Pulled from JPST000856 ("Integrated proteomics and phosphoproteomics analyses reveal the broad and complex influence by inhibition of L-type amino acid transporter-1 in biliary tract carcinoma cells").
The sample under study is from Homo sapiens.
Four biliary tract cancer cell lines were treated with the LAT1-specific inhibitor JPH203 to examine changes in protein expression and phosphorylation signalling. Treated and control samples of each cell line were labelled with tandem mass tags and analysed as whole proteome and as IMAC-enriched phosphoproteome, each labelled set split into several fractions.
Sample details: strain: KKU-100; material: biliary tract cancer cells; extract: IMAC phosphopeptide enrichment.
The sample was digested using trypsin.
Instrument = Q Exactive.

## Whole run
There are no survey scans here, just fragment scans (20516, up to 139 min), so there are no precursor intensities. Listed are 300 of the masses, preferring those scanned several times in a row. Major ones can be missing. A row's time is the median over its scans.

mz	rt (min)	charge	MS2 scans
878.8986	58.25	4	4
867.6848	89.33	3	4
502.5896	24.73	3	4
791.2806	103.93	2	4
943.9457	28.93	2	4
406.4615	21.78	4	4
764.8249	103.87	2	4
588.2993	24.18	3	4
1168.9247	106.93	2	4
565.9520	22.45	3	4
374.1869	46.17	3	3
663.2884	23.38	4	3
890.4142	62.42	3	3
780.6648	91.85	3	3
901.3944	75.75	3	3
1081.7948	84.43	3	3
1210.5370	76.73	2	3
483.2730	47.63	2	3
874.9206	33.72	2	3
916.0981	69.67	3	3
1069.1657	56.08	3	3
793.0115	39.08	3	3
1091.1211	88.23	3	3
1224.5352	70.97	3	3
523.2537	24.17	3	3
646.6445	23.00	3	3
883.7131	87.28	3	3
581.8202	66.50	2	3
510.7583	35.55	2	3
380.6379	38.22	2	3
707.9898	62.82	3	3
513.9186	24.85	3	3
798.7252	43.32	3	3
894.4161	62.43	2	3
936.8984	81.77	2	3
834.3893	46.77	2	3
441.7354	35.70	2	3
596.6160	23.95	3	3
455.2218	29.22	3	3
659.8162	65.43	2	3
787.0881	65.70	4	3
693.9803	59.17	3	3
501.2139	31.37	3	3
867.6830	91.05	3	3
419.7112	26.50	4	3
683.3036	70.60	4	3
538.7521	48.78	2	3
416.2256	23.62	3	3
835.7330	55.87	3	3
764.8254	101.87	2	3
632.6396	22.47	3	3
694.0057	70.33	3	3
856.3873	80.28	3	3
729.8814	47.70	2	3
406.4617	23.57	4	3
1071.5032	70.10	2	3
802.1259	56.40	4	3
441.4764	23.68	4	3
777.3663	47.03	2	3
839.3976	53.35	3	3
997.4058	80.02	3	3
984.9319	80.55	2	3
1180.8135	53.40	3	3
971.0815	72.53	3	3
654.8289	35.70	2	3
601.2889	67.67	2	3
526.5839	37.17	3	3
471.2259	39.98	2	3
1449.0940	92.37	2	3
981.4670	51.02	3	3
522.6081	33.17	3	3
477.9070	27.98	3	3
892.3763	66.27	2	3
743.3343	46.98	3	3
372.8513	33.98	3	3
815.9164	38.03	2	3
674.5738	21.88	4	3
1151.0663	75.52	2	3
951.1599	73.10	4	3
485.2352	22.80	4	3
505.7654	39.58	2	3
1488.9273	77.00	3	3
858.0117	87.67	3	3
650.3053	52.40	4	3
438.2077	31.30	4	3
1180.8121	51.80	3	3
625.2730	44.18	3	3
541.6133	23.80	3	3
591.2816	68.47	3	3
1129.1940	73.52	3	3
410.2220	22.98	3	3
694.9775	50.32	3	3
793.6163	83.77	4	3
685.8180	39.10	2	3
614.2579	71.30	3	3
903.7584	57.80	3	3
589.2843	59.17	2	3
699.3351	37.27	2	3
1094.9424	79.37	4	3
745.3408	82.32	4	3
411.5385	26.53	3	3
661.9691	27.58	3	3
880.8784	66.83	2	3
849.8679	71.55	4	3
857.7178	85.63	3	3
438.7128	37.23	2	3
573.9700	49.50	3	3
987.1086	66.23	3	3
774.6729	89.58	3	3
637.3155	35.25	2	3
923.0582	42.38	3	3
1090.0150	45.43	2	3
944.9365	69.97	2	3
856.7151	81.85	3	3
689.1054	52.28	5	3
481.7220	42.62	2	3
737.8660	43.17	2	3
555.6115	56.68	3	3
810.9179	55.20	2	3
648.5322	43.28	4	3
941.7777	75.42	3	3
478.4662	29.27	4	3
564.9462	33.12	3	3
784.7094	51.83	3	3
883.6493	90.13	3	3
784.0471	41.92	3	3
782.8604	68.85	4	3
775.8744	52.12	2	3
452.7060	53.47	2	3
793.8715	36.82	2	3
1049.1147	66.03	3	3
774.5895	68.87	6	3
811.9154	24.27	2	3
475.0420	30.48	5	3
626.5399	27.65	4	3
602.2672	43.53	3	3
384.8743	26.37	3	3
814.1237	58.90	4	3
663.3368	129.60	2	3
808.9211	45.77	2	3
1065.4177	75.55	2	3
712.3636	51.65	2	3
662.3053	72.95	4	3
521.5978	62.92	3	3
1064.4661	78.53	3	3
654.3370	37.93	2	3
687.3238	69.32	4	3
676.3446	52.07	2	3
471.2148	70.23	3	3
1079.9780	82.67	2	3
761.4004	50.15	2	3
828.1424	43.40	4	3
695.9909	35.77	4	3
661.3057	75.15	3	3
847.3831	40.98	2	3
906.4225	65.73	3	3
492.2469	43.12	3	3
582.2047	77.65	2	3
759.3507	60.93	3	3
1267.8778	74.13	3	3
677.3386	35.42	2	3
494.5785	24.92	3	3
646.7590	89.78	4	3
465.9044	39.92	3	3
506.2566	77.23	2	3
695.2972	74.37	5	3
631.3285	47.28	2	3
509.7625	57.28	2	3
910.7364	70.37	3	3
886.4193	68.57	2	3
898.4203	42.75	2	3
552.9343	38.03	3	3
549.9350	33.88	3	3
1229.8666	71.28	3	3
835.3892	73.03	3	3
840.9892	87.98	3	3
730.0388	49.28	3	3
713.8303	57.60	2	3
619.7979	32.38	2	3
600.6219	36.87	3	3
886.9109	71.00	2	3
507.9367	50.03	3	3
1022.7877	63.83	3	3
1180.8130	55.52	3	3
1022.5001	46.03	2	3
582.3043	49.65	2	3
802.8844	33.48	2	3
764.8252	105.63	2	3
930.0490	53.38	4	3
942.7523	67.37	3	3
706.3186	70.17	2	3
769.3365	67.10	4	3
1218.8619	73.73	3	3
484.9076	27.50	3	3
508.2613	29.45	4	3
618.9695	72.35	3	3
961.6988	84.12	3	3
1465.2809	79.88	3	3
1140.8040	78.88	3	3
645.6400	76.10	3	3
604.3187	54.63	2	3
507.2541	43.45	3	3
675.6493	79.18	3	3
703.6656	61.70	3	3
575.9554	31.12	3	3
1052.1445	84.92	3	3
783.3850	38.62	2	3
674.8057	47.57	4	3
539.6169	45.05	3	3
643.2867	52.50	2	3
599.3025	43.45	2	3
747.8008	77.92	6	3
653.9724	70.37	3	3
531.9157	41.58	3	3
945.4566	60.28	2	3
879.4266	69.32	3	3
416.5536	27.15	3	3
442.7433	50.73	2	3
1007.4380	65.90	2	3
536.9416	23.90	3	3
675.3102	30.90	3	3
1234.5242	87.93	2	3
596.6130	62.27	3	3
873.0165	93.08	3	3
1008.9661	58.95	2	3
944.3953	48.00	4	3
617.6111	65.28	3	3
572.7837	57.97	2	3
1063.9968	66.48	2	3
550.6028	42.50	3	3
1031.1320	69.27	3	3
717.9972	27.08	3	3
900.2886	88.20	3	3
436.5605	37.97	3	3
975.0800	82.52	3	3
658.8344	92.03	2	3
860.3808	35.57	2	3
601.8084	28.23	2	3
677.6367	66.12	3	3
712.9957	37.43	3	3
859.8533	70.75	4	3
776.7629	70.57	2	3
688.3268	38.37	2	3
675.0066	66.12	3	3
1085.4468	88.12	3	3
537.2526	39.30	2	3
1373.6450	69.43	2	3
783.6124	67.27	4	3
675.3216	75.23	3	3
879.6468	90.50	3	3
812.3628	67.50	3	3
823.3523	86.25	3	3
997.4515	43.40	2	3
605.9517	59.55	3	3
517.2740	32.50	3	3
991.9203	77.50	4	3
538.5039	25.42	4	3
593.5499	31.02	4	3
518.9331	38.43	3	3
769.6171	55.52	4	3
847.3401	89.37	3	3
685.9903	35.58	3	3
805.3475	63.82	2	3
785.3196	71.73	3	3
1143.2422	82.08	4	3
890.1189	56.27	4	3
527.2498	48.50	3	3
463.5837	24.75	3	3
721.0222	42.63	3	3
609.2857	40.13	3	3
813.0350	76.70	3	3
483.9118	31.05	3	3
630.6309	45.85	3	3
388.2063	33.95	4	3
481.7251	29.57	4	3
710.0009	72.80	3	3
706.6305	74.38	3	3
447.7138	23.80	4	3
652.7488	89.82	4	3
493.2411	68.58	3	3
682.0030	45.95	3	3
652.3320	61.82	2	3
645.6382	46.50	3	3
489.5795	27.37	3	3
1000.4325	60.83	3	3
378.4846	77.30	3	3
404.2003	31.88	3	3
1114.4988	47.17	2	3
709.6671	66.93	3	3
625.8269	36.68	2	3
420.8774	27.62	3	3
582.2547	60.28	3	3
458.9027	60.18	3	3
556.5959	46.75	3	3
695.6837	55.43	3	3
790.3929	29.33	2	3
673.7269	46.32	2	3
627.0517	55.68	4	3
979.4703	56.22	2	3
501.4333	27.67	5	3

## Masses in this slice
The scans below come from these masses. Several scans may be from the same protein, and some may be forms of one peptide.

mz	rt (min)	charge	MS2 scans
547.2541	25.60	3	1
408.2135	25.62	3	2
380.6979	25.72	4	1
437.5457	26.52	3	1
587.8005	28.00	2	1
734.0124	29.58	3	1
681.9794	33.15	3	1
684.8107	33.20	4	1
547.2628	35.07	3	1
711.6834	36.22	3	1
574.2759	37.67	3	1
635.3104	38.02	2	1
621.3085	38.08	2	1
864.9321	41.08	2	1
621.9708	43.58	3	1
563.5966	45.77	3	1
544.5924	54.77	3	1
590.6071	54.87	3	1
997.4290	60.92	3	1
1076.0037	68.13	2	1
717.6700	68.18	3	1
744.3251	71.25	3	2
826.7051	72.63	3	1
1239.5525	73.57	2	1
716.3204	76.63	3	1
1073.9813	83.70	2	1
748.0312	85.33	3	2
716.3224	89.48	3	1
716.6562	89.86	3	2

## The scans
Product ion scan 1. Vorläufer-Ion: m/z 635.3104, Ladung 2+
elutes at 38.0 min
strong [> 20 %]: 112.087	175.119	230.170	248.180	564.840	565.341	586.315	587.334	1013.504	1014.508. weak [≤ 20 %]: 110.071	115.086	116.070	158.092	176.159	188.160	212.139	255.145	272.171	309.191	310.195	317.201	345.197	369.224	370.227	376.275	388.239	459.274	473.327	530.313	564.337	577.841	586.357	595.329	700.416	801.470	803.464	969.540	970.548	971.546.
Potential peptides: {"(tmt)-SAAAGLGGGGS(ph)R": "99%"}
Fragment annotation: 112.087 (immonium R-NH3), 158.092 (y1-NH3), 175.119 (y1), 230.170 (cleaved tag), 317.201 (b1), 370.227 (b2-H2O), 388.239 (b2), 459.274 (b3), 530.313 (b4), 587.334 (b5), 700.416 (b6)

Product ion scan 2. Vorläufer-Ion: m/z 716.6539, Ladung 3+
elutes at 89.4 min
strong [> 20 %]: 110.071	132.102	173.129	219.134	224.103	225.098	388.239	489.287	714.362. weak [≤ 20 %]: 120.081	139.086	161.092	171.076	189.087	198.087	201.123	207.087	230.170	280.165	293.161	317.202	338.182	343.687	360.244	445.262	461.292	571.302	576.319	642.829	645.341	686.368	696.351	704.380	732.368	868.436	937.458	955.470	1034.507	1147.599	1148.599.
Potential peptides: {"(tmt)-SATSSS(ph)PGS(ph)PLHSLETSL with an M+1 precursor": "35%", "(tmt)-SATSS(ph)SPGS(ph)PLHSLETSL with an M+1 precursor": "15%", "(tmt)-SATSSS(ph)PGSPLHS(ph)LETSL with an M+1 precursor": "15%", "(tmt)-SATSS(ph)SPGSPLHS(ph)LETSL with an M+1 precursor": "10%"}
Fragment annotation (best match): 110.071 (immonium H), 132.102 (y1), 161.092 (TS-CO internal), 171.076 (TS-H2O internal), 189.087 (TS internal), 201.123 (y2-H2O), 207.087 (HS-H2O internal), 219.134 (y2), 225.098 (HS internal), 230.170 (cleaved tag), 317.202 (b1), 338.182 (LHS internal), 360.244 (a2), 388.239 (b2), 461.292 (a3), 489.287 (b3), 576.319 (b4), 645.341 (b5-H2O), 732.368 (b6-H3PO4)

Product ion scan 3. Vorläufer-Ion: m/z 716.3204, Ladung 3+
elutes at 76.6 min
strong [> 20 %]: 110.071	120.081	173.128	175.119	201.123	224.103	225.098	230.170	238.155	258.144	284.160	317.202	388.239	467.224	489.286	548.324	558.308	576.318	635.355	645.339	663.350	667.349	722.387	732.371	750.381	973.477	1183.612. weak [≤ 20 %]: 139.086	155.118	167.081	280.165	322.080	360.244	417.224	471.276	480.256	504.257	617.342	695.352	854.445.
Potential peptides: {"(tmt)-SATSSSPGS(ph)PLHSLETS(ph)L": "65%", "(tmt)-SATSSSPGS(ph)PLHS(ph)LETSL": "15%", "(tmt)-SATSSSPGS(ph)PLHSLET(ph)SL": "10%"}
Fragment annotation (best match): 110.071 (immonium H), 201.123 (y2-H3PO4), 225.098 (HS internal), 230.170 (cleaved tag), 317.202 (b1), 322.080 (PGS(ph) internal), 360.244 (a2), 388.239 (b2), 467.224 (HSLE internal), 471.276 (b3-H2O), 489.286 (b3), 548.324 (a4), 558.308 (b4-H2O), 576.318 (b4), 635.355 (a5), 645.339 (b5-H2O), 663.350 (b5), 722.387 (a6), 732.371 (b6-H2O), 750.381 (b6), 973.477 (b9-H3PO4), 1183.612 (b11-H3PO4)

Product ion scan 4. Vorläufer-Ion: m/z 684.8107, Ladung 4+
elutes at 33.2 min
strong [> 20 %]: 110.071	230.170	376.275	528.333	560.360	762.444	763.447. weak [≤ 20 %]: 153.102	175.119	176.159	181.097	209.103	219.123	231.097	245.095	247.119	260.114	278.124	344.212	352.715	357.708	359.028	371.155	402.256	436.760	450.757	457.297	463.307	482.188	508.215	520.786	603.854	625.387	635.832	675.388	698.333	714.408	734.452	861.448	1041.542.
Potential peptides: {"(tmt)-TASRS(ph)PASC(cam)HEHPM(ox)ADDPSK(tmt) with an M+1 precursor": "75%", "(tmt)-TAS(ph)RSPASC(cam)HEHPM(ox)ADDPSK(tmt) with an M+1 precursor": "10%"}
Fragment annotation (best match): 110.071 (immonium H), 230.170 (cleaved tag), 245.095 (PM(ox) internal), 357.708 (b5-H3PO4 2+), 376.275 (y1), 402.256 (b2), 463.307 (y2), 560.360 (y3), 675.388 (y4), 698.333 (b11-H3PO4 2+), 714.408 (b5-H3PO4), 861.448 (y6), 1041.542 (y8-CH4SO)

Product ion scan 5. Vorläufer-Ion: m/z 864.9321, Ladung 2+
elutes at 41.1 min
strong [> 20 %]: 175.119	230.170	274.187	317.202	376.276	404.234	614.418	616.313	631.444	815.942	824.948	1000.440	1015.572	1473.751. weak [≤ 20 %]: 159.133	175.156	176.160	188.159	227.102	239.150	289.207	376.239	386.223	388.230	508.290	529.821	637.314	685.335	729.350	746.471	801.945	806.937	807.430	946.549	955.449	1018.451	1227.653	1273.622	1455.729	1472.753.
Potential peptides: {"(tmt)-SSPDS(ph)AEDVRK(tmt)": "99%"}
Fragment annotation: 230.170 (cleaved tag), 289.207 (a1), 317.202 (b1), 376.239 (a2), 376.276 (y1), 386.223 (b2-H2O), 404.234 (b2), 508.290 (y7-H3PO4 2+), 614.418 (y3-NH3), 616.313 (b4), 631.444 (y3), 685.335 (b5-H3PO4), 746.471 (y4), 815.942 (p-H3PO4 2+), 946.549 (y6), 1000.440 (b8-H3PO4), 1015.572 (y7-H3PO4), 1227.653 (y9-H3PO4)

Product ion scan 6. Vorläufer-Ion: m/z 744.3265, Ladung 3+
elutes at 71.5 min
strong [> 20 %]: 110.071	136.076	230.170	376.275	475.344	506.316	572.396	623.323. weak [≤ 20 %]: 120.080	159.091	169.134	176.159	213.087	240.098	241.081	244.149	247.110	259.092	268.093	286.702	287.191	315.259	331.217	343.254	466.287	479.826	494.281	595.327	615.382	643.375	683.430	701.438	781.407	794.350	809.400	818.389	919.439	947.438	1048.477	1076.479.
Potential peptides: {"(tmt)-TYEWS(ph)S(ph)EEEEPVK(tmt)": "99%"}
Fragment annotation: 136.076 (immonium Y), 159.091 (immonium W), 230.170 (cleaved tag), 241.081 (EE-H2O internal), 259.092 (EE internal), 286.702 (y3 2+), 331.217 (b1), 376.275 (y1), 466.287 (a2), 475.344 (y2), 494.281 (b2), 572.396 (y3), 595.327 (a3), 623.323 (b3), 683.430 (y4-H2O), 701.438 (y4), 781.407 (a4), 809.400 (b4)

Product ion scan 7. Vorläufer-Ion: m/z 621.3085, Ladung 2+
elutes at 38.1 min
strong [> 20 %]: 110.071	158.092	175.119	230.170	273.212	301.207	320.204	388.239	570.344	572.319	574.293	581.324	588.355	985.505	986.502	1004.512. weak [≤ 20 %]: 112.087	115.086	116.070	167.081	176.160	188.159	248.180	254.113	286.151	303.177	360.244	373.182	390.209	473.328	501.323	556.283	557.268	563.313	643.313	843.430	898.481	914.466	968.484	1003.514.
Potential peptides: {"(tmt)-ASIS(ph)PSSGAR": "99%"}
Fragment annotation: 112.087 (immonium R-NH3), 158.092 (y1-NH3), 175.119 (y1), 230.170 (cleaved tag), 273.212 (a1), 286.151 (y3-NH3), 301.207 (b1), 303.177 (y3), 360.244 (a2), 373.182 (y4-NH3), 388.239 (b2), 390.209 (y4), 473.328 (a3), 501.323 (b3), 556.283 (y6-H2O), 557.268 (y6-NH3), 570.344 (b4-H3PO4), 572.319 (p-H3PO4 2+), 574.293 (y6), 643.313 (y7-H3PO4), 843.430 (y9-H3PO4), 898.481 (b8-H3PO4)

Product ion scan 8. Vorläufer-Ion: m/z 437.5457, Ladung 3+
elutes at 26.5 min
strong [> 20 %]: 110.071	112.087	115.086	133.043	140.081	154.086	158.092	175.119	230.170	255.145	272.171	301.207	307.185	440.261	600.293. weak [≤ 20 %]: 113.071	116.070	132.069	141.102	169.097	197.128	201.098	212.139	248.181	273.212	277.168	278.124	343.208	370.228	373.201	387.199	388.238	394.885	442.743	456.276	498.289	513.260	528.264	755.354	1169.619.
Potential peptides: {"(tmt)-ASS(ph)RC(cam)PAPR": "90%", "(tmt)-AS(ph)SRC(cam)PAPR": "10%"}
Fragment annotation (best match): 112.087 (immonium R-NH3), 133.043 (immonium C(cam)), 141.102 (PA-CO internal), 158.092 (y1-NH3), 169.097 (PA internal), 175.119 (y1), 230.170 (cleaved tag), 255.145 (y2-NH3), 272.171 (y2), 273.212 (a1), 301.207 (b1), 307.185 (b4-H3PO4 2+), 343.208 (y3), 370.228 (b2-H2O), 387.199 (b5-H3PO4 2+), 388.238 (b2), 440.261 (y4), 600.293 (y5)

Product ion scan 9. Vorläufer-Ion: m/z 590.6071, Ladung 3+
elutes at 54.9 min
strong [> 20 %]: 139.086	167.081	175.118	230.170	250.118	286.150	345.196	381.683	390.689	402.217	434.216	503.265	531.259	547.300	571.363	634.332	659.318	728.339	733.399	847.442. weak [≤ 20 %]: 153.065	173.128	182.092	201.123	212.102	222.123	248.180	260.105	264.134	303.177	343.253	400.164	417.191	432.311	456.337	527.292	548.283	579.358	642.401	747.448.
Potential peptides: {"(tmt)-DGEQS(ph)PNVSLMQR": "99%"}
Fragment annotation: 173.128 (SL-CO internal), 175.118 (y1), 201.123 (SL internal), 212.102 (PN internal), 230.170 (cleaved tag), 260.105 (MQ internal), 286.150 (y2-NH3), 303.177 (y2), 345.196 (b1), 402.217 (b2), 417.191 (y3-NH3), 434.216 (y3), 503.265 (a3), 531.259 (b3), 547.300 (y4), 634.332 (y5), 659.318 (b4), 728.339 (b5-H3PO4), 733.399 (y6), 847.442 (y7)

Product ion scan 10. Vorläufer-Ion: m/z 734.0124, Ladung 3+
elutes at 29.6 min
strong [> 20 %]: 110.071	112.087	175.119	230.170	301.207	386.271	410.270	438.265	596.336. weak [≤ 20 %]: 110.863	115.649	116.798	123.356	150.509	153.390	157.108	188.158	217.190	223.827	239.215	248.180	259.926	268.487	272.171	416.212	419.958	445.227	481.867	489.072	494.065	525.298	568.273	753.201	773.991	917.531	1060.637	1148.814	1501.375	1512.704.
Potential peptides: {"(tmt)-AHSAPS(ph)SGTSSRPGS(ph)IRR": "5%", "(tmt)-AHSAPS(ph)SGTSS(ph)RPGSIRR": "5%", "(tmt)-AHSAPSS(ph)GTSSRPGS(ph)IRR": "5%", "(tmt)-AHSAPS(ph)SGTS(ph)SRPGSIRR": "5%"}
Fragment annotation (best match): 110.071 (immonium H), 112.087 (immonium R-NH3), 157.108 (y1-H2O), 175.119 (y1), 230.170 (cleaved tag), 301.207 (b1), 410.270 (a2), 438.265 (b2), 525.298 (b3), 596.336 (b4)

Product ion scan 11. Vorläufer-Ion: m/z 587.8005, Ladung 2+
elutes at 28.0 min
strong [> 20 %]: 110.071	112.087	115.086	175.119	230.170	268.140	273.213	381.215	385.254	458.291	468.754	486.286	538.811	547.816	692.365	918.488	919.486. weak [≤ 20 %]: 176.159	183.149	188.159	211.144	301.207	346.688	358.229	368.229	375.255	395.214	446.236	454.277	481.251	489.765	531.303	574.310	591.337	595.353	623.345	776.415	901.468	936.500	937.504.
Potential peptides: {"(tmt)-AGQHS(ph)PLR": "99%"}
Fragment annotation: 110.071 (immonium H), 112.087 (immonium R-NH3), 175.119 (y1), 183.149 (PL-CO internal), 211.144 (PL internal), 230.170 (cleaved tag), 273.213 (a1), 301.207 (b1), 346.688 (b5-H3PO4 2+), 358.229 (b2), 368.229 (y3-NH3), 385.254 (y3), 395.214 (b6-H3PO4 2+), 454.277 (y4-H3PO4), 458.291 (a3), 486.286 (b3), 538.811 (p-H3PO4 2+), 591.337 (y5-H3PO4), 595.353 (a4), 623.345 (b4), 692.365 (b5-H3PO4), 776.415 (y7-H3PO4)

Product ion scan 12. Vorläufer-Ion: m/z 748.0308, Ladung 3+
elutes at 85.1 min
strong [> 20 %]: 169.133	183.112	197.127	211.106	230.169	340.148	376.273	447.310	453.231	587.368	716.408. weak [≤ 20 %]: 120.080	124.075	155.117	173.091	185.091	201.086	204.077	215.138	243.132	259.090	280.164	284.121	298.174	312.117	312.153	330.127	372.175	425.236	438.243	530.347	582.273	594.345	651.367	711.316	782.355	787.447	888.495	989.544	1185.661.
Potential peptides: {"(ac)-S(ph)VELEEALPVTTAEGM(ox)AK(tmt)": "99%"}
Fragment annotation: 169.133 (PV-CO internal), 173.091 (TA internal), 197.127 (PV internal), 201.086 (EA internal), 211.106 (b2-H3PO4), 215.138 (EL-CO internal), 230.169 (cleaved tag), 243.132 (EL internal), 259.090 (EE internal), 280.164 (PVT-H2O internal), 298.174 (PVT internal), 312.117 (EEA-H2O internal), 330.127 (EEA internal), 340.148 (b3-H3PO4), 372.175 (ELE internal), 376.273 (y1), 447.310 (y2), 453.231 (b4-H3PO4), 530.347 (y3-CH4SO), 582.273 (b5-H3PO4), 587.368 (y4-CH4SO), 594.345 (y3), 651.367 (y4), 711.316 (b6-H3PO4), 782.355 (b7-H3PO4), 787.447 (y6-CH4SO), 888.495 (y7-CH4SO), 989.544 (y8-CH4SO), 1185.661 (y10-CH4SO)

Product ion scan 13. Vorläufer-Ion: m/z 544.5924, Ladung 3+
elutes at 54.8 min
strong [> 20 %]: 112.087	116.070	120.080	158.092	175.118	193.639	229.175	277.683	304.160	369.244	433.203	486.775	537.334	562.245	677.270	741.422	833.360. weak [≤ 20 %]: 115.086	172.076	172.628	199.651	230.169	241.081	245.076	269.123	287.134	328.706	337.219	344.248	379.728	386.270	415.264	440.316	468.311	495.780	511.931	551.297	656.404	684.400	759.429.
Potential peptides: {"(tmt)-RVS(ph)FGVDEEER": "99%"}
Fragment annotation: 112.087 (immonium R-NH3), 120.080 (immonium F), 158.092 (y1-NH3), 175.118 (y1), 193.639 (b1 2+), 230.169 (cleaved tag), 245.076 (DE internal), 277.683 (b3-H3PO4 2+), 287.134 (y2-NH3), 304.160 (y2), 379.728 (b5-H3PO4 2+), 386.270 (b1), 433.203 (y3), 468.311 (b2-NH3), 486.775 (b7-H3PO4 2+), 511.931 (p-H3PO4 3+), 551.297 (b8-H3PO4 2+), 562.245 (y4), 677.270 (y5), 833.360 (y7)

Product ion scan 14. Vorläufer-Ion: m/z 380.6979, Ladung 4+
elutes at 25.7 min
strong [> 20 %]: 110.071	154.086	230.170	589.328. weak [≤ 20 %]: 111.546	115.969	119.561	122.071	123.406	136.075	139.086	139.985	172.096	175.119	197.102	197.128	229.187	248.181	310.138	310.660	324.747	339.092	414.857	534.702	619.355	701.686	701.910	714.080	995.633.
Potential peptides: no confident match

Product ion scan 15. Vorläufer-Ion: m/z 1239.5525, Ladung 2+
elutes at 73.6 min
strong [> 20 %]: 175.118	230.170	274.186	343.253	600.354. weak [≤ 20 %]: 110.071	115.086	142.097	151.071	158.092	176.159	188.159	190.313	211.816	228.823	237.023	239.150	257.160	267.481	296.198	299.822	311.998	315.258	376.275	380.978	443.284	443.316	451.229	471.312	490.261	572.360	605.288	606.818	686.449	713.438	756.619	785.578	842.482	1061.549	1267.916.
Potential peptides: {"(tmt)-LQELESC(cam)S(ph)GLGSTSDDTDVR": "20%", "(tmt)-LQELES(ph)C(cam)SGLGSTSDDTDVR": "20%", "(tmt)-LQELESC(cam)SGLGS(ph)TSDDTDVR": "20%", "(tmt)-LQELESC(cam)SGLGSTS(ph)DDTDVR": "15%"}
Fragment annotation (best match): 158.092 (y1-NH3), 175.118 (y1), 230.170 (cleaved tag), 257.160 (y2-NH3), 274.186 (y2), 315.258 (a1), 343.253 (b1), 443.316 (a2), 471.312 (b2), 490.261 (y4), 572.360 (a3), 600.354 (b3), 605.288 (y5), 713.438 (b4), 842.482 (b5)

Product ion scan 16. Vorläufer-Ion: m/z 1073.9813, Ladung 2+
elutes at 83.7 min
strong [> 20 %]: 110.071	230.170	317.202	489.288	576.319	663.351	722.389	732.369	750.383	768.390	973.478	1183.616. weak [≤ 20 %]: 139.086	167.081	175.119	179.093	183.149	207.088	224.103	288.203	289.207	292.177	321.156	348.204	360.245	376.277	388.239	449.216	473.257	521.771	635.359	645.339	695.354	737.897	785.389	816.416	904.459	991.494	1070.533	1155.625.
Potential peptides: {"(tmt)-SATSSSPGS(ph)PLHSLETS(ph)L": "35%", "(tmt)-SATSSSPGS(ph)PLHS(ph)LETSL": "30%", "(tmt)-SATSSSPGS(ph)PLHSLET(ph)SL": "25%"}
Fragment annotation (best match): 110.071 (immonium H), 230.170 (cleaved tag), 289.207 (a1), 317.202 (b1), 348.204 (PLH internal), 360.245 (a2), 388.239 (b2), 489.288 (b3), 576.319 (b4), 635.359 (a5), 645.339 (b5-H2O), 663.351 (b5), 722.389 (a6), 732.369 (b6-H2O), 750.383 (b6), 768.390 (y7-H3PO4), 904.459 (b8), 973.478 (b9-H3PO4), 1070.533 (b10-H3PO4), 1183.616 (b11-H3PO4)

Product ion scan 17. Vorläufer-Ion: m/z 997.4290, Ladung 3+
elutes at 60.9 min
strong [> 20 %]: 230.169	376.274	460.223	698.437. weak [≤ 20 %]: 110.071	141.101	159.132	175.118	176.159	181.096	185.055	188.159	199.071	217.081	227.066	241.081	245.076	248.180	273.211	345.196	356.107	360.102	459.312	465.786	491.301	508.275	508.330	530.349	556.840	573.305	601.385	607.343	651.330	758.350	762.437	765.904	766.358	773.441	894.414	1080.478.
Potential peptides: {"(tmt)-DDLK(tmt)LS(ph)SSEDS(ph)DGEQDC(cam)DK(tmt)": "65%", "(tmt)-DDLK(tmt)LS(ph)SS(ph)EDSDGEQDC(cam)DK(tmt)": "10%", "(tmt)-DDLK(tmt)LS(ph)S(ph)SEDSDGEQDC(cam)DK(tmt)": "10%", "(tmt)-DDLK(tmt)LSS(ph)SEDS(ph)DGEQDC(cam)DK(tmt)": "5%"}
Fragment annotation (best match): 230.169 (cleaved tag), 345.196 (b1), 376.274 (y1), 460.223 (b2), 465.786 (b4 2+), 491.301 (y2), 556.840 (b6-H3PO4 2+), 573.305 (b3), 651.330 (y3), 765.904 (b10-H3PO4 2+), 766.358 (y4), 894.414 (y5), 1080.478 (y7)

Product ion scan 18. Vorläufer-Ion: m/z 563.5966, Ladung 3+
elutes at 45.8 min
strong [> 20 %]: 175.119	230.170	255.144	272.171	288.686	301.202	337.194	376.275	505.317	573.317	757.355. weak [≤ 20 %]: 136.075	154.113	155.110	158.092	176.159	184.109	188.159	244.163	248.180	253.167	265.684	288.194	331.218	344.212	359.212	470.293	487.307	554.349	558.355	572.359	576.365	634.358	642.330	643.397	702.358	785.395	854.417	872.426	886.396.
Potential peptides: {"(tmt)-TRAN(deam)S(ph)M(ox)EGLMPR": "70%", "(tmt)-TRANS(ph)M(ox)EGLMPR with an M+1 precursor": "20%"}
Fragment annotation (best match): 158.092 (y1-NH3), 175.119 (y1), 230.170 (cleaved tag), 244.163 (b2 2+), 255.144 (y2-NH3), 272.171 (y2), 331.218 (b1), 337.194 (b4 2+), 470.293 (b2-NH3), 558.355 (b3), 573.317 (y5), 702.358 (y6), 785.395 (y7-CH4SO)

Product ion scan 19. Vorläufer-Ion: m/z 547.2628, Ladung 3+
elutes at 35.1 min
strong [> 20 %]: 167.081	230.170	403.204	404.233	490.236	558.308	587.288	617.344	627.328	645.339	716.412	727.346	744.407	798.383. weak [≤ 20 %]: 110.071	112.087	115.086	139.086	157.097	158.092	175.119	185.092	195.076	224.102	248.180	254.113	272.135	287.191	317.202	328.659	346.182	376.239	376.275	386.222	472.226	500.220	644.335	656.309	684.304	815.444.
Potential peptides: {"(tmt)-SSPGSVAAS(ph)PSGGGGR": "90%"}
Fragment annotation: 112.087 (immonium R-NH3), 157.097 (SP-CO internal), 158.092 (y1-NH3), 167.081 (SP-H2O internal), 175.119 (y1), 185.092 (SP internal), 230.170 (cleaved tag), 272.135 (y3-NH3), 317.202 (b1), 328.659 (y8-H3PO4 2+), 346.182 (y4), 376.239 (a2), 386.222 (b2-H2O), 403.204 (y5), 404.233 (b2), 472.226 (y6-H2O), 490.236 (y6), 558.308 (b4), 587.288 (y7), 617.344 (a5), 627.328 (b5-H2O), 645.339 (b5), 656.309 (y8-H3PO4), 716.412 (a6), 727.346 (y9-H3PO4), 744.407 (b6), 798.383 (y10-H3PO4), 815.444 (b7)

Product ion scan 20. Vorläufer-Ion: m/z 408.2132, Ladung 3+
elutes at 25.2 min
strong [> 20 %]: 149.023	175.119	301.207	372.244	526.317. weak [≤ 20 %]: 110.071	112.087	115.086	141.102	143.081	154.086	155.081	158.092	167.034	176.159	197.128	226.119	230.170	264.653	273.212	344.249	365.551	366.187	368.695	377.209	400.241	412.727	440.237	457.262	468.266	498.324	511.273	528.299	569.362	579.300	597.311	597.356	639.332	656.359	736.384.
Potential peptides: {"(tmt)-AAPGAAGS(ph)RR": "99%"}
Fragment annotation: 112.087 (immonium R-NH3), 115.086 (AA-CO internal), 143.081 (AA internal), 155.081 (PG internal), 158.092 (y1-NH3), 175.119 (y1), 226.119 (APG internal), 230.170 (cleaved tag), 264.653 (y5-H3PO4 2+), 273.212 (a1), 301.207 (b1), 344.249 (a2), 372.244 (b2), 377.209 (y8-H3PO4 2+), 400.241 (y3-H3PO4), 412.727 (y9-H3PO4 2+), 457.262 (y4-H3PO4), 498.324 (a4), 526.317 (b4), 528.299 (y5-H3PO4), 569.362 (a5), 597.356 (b5), 656.359 (y7-H3PO4)

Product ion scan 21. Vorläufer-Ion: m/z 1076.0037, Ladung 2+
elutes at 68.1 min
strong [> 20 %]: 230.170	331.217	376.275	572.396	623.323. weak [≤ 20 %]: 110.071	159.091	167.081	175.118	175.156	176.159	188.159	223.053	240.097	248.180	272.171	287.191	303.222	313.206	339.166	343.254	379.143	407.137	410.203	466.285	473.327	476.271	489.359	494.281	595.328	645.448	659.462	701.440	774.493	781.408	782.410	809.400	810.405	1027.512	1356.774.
Against scan 6, this peptide measures about 79.96 Da lighter. Shared peaks include scan 6's b1, b2, b3, b4, y1, y3 and y4.
Potential peptides: {"(tmt)-TYEWS(ph)SEEEEPVK(tmt)": "55%", "(tmt)-TYEWSS(ph)EEEEPVK(tmt)": "40%"}
Fragment annotation (best match): 159.091 (immonium W), 230.170 (cleaved tag), 303.222 (a1), 331.217 (b1), 376.275 (y1), 466.285 (a2), 476.271 (b2-H2O), 494.281 (b2), 572.396 (y3), 595.328 (a3), 623.323 (b3), 701.440 (y4), 781.408 (a4), 809.400 (b4)

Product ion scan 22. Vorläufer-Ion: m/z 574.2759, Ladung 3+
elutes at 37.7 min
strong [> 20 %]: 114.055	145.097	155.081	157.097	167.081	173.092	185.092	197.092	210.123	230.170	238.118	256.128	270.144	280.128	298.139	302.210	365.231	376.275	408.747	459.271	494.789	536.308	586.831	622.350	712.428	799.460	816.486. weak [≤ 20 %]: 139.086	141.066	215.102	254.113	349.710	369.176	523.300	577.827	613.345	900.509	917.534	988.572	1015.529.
Potential peptides: {"(ac)-ATTATM(ox)ATSGS(ph)ARK(tmt)": "95%", "(ac)-ATTATM(ox)ATS(ph)GSARK(tmt)": "5%"}
Fragment annotation (best match): 114.055 (b1), 197.092 (b2-H2O), 215.102 (b2), 230.170 (cleaved tag), 298.139 (b3-H2O), 302.210 (y3 2+), 365.231 (y5-H3PO4 2+), 369.176 (b4-H2O), 376.275 (y1), 408.747 (y6-H3PO4 2+), 459.271 (y7-H3PO4 2+), 494.789 (y8-H3PO4 2+), 816.486 (y6-H3PO4), 917.534 (y7-H3PO4), 988.572 (y8-H3PO4)

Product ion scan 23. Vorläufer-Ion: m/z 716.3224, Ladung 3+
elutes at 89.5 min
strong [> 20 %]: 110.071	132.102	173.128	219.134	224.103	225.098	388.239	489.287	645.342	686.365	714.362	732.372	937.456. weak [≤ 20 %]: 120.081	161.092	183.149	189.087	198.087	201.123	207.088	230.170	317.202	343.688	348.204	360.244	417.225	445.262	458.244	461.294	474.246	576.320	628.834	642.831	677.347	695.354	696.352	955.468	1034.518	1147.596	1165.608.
Potential peptides: {"(tmt)-SATSSS(ph)PGS(ph)PLHSLETSL": "40%", "(tmt)-SATSS(ph)SPGS(ph)PLHSLETSL": "15%", "(tmt)-SATSSS(ph)PGSPLHS(ph)LETSL": "15%", "(tmt)-SATSS(ph)SPGSPLHS(ph)LETSL": "5%"}
Fragment annotation (best match): 110.071 (immonium H), 132.102 (y1), 161.092 (TS-CO internal), 189.087 (TS internal), 201.123 (y2-H2O), 207.088 (HS-H2O internal), 219.134 (y2), 225.098 (HS internal), 230.170 (cleaved tag), 317.202 (b1), 348.204 (PLH internal), 360.244 (a2), 388.239 (b2), 461.294 (a3), 489.287 (b3), 576.320 (b4), 645.342 (b5-H2O), 732.372 (b6-H3PO4)

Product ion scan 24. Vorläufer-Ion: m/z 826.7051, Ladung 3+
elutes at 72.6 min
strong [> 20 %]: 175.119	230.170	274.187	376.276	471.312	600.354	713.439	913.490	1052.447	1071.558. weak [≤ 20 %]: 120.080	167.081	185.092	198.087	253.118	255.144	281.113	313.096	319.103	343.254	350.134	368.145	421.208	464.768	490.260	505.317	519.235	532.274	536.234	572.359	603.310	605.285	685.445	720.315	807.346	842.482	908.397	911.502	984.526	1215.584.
Potential peptides: {"(tmt)-LQELES(ph)C(cam)SGLGSTSDDTDVR": "70%", "(tmt)-LQELESC(cam)S(ph)GLGSTSDDTDVR": "30%"}
Fragment annotation (best match): 175.119 (y1), 230.170 (cleaved tag), 274.187 (y2), 343.254 (b1), 471.312 (b2), 490.260 (y4), 572.359 (a3), 600.354 (b3), 605.285 (y5), 685.445 (a4), 713.439 (b4), 720.315 (y6), 807.346 (y7), 842.482 (b5), 908.397 (y8), 911.502 (b6-H3PO4), 1052.447 (y10), 1215.584 (b9-H3PO4)

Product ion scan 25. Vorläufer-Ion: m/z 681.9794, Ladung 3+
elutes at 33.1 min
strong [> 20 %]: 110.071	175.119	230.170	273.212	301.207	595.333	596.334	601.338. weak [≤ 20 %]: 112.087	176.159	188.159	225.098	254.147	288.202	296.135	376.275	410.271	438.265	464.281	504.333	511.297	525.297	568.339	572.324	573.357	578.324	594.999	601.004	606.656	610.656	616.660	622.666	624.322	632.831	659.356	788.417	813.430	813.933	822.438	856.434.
Potential peptides: {"(tmt)-AHSAPS(ph)SGTSSRPGS(ph)IR": "20%", "(tmt)-AHSAPSS(ph)GTSSRPGS(ph)IR": "15%", "(tmt)-AHSAPSSGTS(ph)SRPGS(ph)IR": "15%", "(tmt)-AHSAPSSGTSS(ph)RPGS(ph)IR": "15%"}
Fragment annotation (best match): 110.071 (immonium H), 112.087 (immonium R-NH3), 175.119 (y1), 230.170 (cleaved tag), 254.147 (b3-H2O 2+), 273.212 (a1), 288.202 (y2), 296.135 (y5-H2O 2+), 301.207 (b1), 410.271 (a2), 438.265 (b2), 511.297 (y5-H3PO4), 525.297 (b3), 568.339 (a4), 578.324 (b4-H2O), 596.334 (b4)

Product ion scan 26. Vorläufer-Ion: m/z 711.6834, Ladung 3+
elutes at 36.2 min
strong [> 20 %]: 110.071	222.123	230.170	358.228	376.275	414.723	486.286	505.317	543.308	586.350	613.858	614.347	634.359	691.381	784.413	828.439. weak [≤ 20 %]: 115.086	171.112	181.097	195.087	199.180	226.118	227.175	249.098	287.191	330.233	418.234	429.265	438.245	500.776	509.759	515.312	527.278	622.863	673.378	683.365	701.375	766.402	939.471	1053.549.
Potential peptides: {"(tmt)-GAAGGAST(ph)PTPQHGEEK(tmt)": "75%", "(tmt)-GAAGGASTPT(ph)PQHGEEK(tmt)": "20%"}
Fragment annotation (best match): 110.071 (immonium H), 195.087 (HG internal), 226.118 (PQ internal), 230.170 (cleaved tag), 287.191 (b1), 330.233 (a2), 358.228 (b2), 376.275 (y1), 414.723 (y5 2+), 429.265 (b3), 486.286 (b4), 505.317 (y2), 515.312 (a5), 527.278 (y7 2+), 543.308 (b5), 586.350 (a6), 614.347 (b6), 634.359 (y3), 673.378 (a7), 683.365 (b7-H2O), 691.381 (y4), 701.375 (b7), 784.413 (b8-H3PO4), 828.439 (y5), 939.471 (y6-NH3), 1053.549 (y7)

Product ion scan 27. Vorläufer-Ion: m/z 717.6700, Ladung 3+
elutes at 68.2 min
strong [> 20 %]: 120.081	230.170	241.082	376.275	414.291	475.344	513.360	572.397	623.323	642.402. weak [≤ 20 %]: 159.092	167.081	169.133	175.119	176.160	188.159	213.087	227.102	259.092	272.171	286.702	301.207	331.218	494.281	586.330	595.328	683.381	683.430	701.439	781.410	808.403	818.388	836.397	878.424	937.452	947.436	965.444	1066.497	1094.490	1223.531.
Against scan 6, the neutral mass is about 79.97 Da lighter. Recurring here: that scan's b1, b2, b3, y1, y2, y3, y3 2+ and y4.
Potential peptides: {"(tmt)-TYEWS(ph)SEEEEPVK(tmt)": "80%", "(tmt)-TYEWSS(ph)EEEEPVK(tmt)": "15%"}
Fragment annotation (best match): 159.092 (immonium W), 227.102 (EP internal), 230.170 (cleaved tag), 241.082 (EE-H2O internal), 259.092 (EE internal), 286.702 (y3 2+), 331.218 (b1), 376.275 (y1), 475.344 (y2), 494.281 (b2), 572.397 (y3), 595.328 (a3), 623.323 (b3), 683.430 (y4-H2O), 701.439 (y4), 878.424 (b5-H3PO4), 1094.490 (b7-H3PO4), 1223.531 (b8-H3PO4)

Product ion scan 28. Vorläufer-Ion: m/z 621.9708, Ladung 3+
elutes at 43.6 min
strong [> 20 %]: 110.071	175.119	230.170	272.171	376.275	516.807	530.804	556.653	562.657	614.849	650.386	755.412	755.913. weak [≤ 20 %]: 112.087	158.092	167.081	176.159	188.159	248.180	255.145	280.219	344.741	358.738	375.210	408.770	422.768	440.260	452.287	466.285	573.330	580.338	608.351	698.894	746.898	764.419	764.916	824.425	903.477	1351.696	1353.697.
Potential peptides: {"(tmt)-K(tmt)EQSEVS(ph)VS(ph)PR": "99%"}
Fragment annotation: 112.087 (immonium R-NH3), 158.092 (y1-NH3), 175.119 (y1), 230.170 (cleaved tag), 255.145 (y2-NH3), 272.171 (y2), 358.738 (b2 2+), 422.768 (b3 2+), 440.260 (y4-H3PO4), 466.285 (b4 2+), 530.804 (b5 2+), 580.338 (b6 2+), 614.849 (b7-H3PO4 2+)

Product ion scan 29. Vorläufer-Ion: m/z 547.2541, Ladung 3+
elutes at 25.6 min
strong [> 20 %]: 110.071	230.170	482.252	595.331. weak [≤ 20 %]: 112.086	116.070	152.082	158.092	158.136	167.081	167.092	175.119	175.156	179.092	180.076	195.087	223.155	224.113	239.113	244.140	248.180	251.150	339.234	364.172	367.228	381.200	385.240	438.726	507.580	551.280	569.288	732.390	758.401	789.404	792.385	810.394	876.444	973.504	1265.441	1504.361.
Potential peptides: no peptide assigned

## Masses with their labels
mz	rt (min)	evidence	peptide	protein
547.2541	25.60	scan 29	unknown	-
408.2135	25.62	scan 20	(tmt)-AAPGAAGS(ph)RR	H1-10
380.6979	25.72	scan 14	unknown	-
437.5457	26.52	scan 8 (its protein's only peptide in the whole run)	(tmt)-ASS(ph)RC(cam)PAPR (site uncertain)	TAP1 (rests on one peptide)
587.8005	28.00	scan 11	(tmt)-AGQHS(ph)PLR	SENP3
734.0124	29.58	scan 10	(tmt)-AHSAPS(ph)SGTSSRPGS(ph)IRR (only a guess)	KIFC3, if the peptide is right
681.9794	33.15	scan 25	(tmt)-AHSAPS(ph)SGTSSRPGS(ph)IR (only a guess)	KIFC3, if the peptide is right
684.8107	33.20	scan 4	(tmt)-TASRS(ph)PASC(cam)HEHPM(ox)ADDPSK(tmt) with an M+1 precursor (uncertain)	OSBPL10, if the peptide is right
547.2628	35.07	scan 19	(tmt)-SSPGSVAAS(ph)PSGGGGR	OSBPL10
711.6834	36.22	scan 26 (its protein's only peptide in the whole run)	(tmt)-GAAGGAST(ph)PTPQHGEEK(tmt) (site uncertain)	LZTS3 (rests on one peptide)
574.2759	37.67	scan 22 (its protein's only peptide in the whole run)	(ac)-ATTATM(ox)ATSGS(ph)ARK(tmt) (site uncertain)	EIF4A3 (rests on one peptide)
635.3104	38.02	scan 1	(tmt)-SAAAGLGGGGS(ph)R	OSBPL10
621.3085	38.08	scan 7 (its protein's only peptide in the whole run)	(tmt)-ASIS(ph)PSSGAR	ZNF101 (rests on one peptide)
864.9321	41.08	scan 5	(tmt)-SSPDS(ph)AEDVRK(tmt)	AHSG of Bos taurus, a contaminant
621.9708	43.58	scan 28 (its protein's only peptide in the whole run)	(tmt)-K(tmt)EQSEVS(ph)VS(ph)PR	RSRC2 (rests on one peptide)
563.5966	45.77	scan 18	(tmt)-TRAN(deam)S(ph)M(ox)EGLMPR (uncertain)	ADCY6
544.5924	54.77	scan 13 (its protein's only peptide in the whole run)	(tmt)-RVS(ph)FGVDEEER	CHCHD6 (rests on one peptide)
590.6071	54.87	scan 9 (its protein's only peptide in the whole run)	(tmt)-DGEQS(ph)PNVSLMQR	DCAF6 (rests on one peptide)
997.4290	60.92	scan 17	(tmt)-DDLK(tmt)LS(ph)SSEDS(ph)DGEQDC(cam)DK(tmt) (site uncertain)	AFF4
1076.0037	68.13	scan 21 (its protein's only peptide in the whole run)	(tmt)-TYEWS(ph)SEEEEPVK(tmt) (site uncertain)	ATL1 (rests on one peptide)
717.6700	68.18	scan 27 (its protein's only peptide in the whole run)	(tmt)-TYEWS(ph)SEEEEPVK(tmt) (site uncertain)	ATL1 (rests on one peptide)
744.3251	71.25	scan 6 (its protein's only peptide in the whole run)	(tmt)-TYEWS(ph)S(ph)EEEEPVK(tmt)	ATL1 (rests on one peptide)
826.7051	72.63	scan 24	(tmt)-LQELES(ph)C(cam)SGLGSTSDDTDVR (site uncertain)	GAPVD1
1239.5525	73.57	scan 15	(tmt)-LQELESC(cam)S(ph)GLGSTSDDTDVR (only a guess)	GAPVD1, if the peptide is right
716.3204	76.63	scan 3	(tmt)-SATSSSPGS(ph)PLHSLETS(ph)L (site uncertain)	ATP2B1 (or a close relative)
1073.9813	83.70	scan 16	(tmt)-SATSSSPGS(ph)PLHSLETS(ph)L (site uncertain)	ATP2B1 (or a close relative)
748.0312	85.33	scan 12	(ac)-S(ph)VELEEALPVTTAEGM(ox)AK(tmt)	H1-10
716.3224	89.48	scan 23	(tmt)-SATSSS(ph)PGS(ph)PLHSLETSL (only a guess)	ATP2B1 (or a close relative), if the peptide is right
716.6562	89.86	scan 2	(tmt)-SATSSS(ph)PGS(ph)PLHSLETSL with an M+1 precursor (only a guess)	ATP2B1 (or a close relative), if the peptide is right

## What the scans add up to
- Scans 1 and 19: 2 peptides of Oxysterol-binding protein-related protein 10 (OSBPL10, Q9BXB5). These scans cover residues 44-71 of its 764 residues. Scan 4 may belong here too.
- Scans 12 and 20: 2 peptides of Histone H1.10 (H1-10, Q92522). These scans cover residues 2-19 and 147-156 of its 213 residues.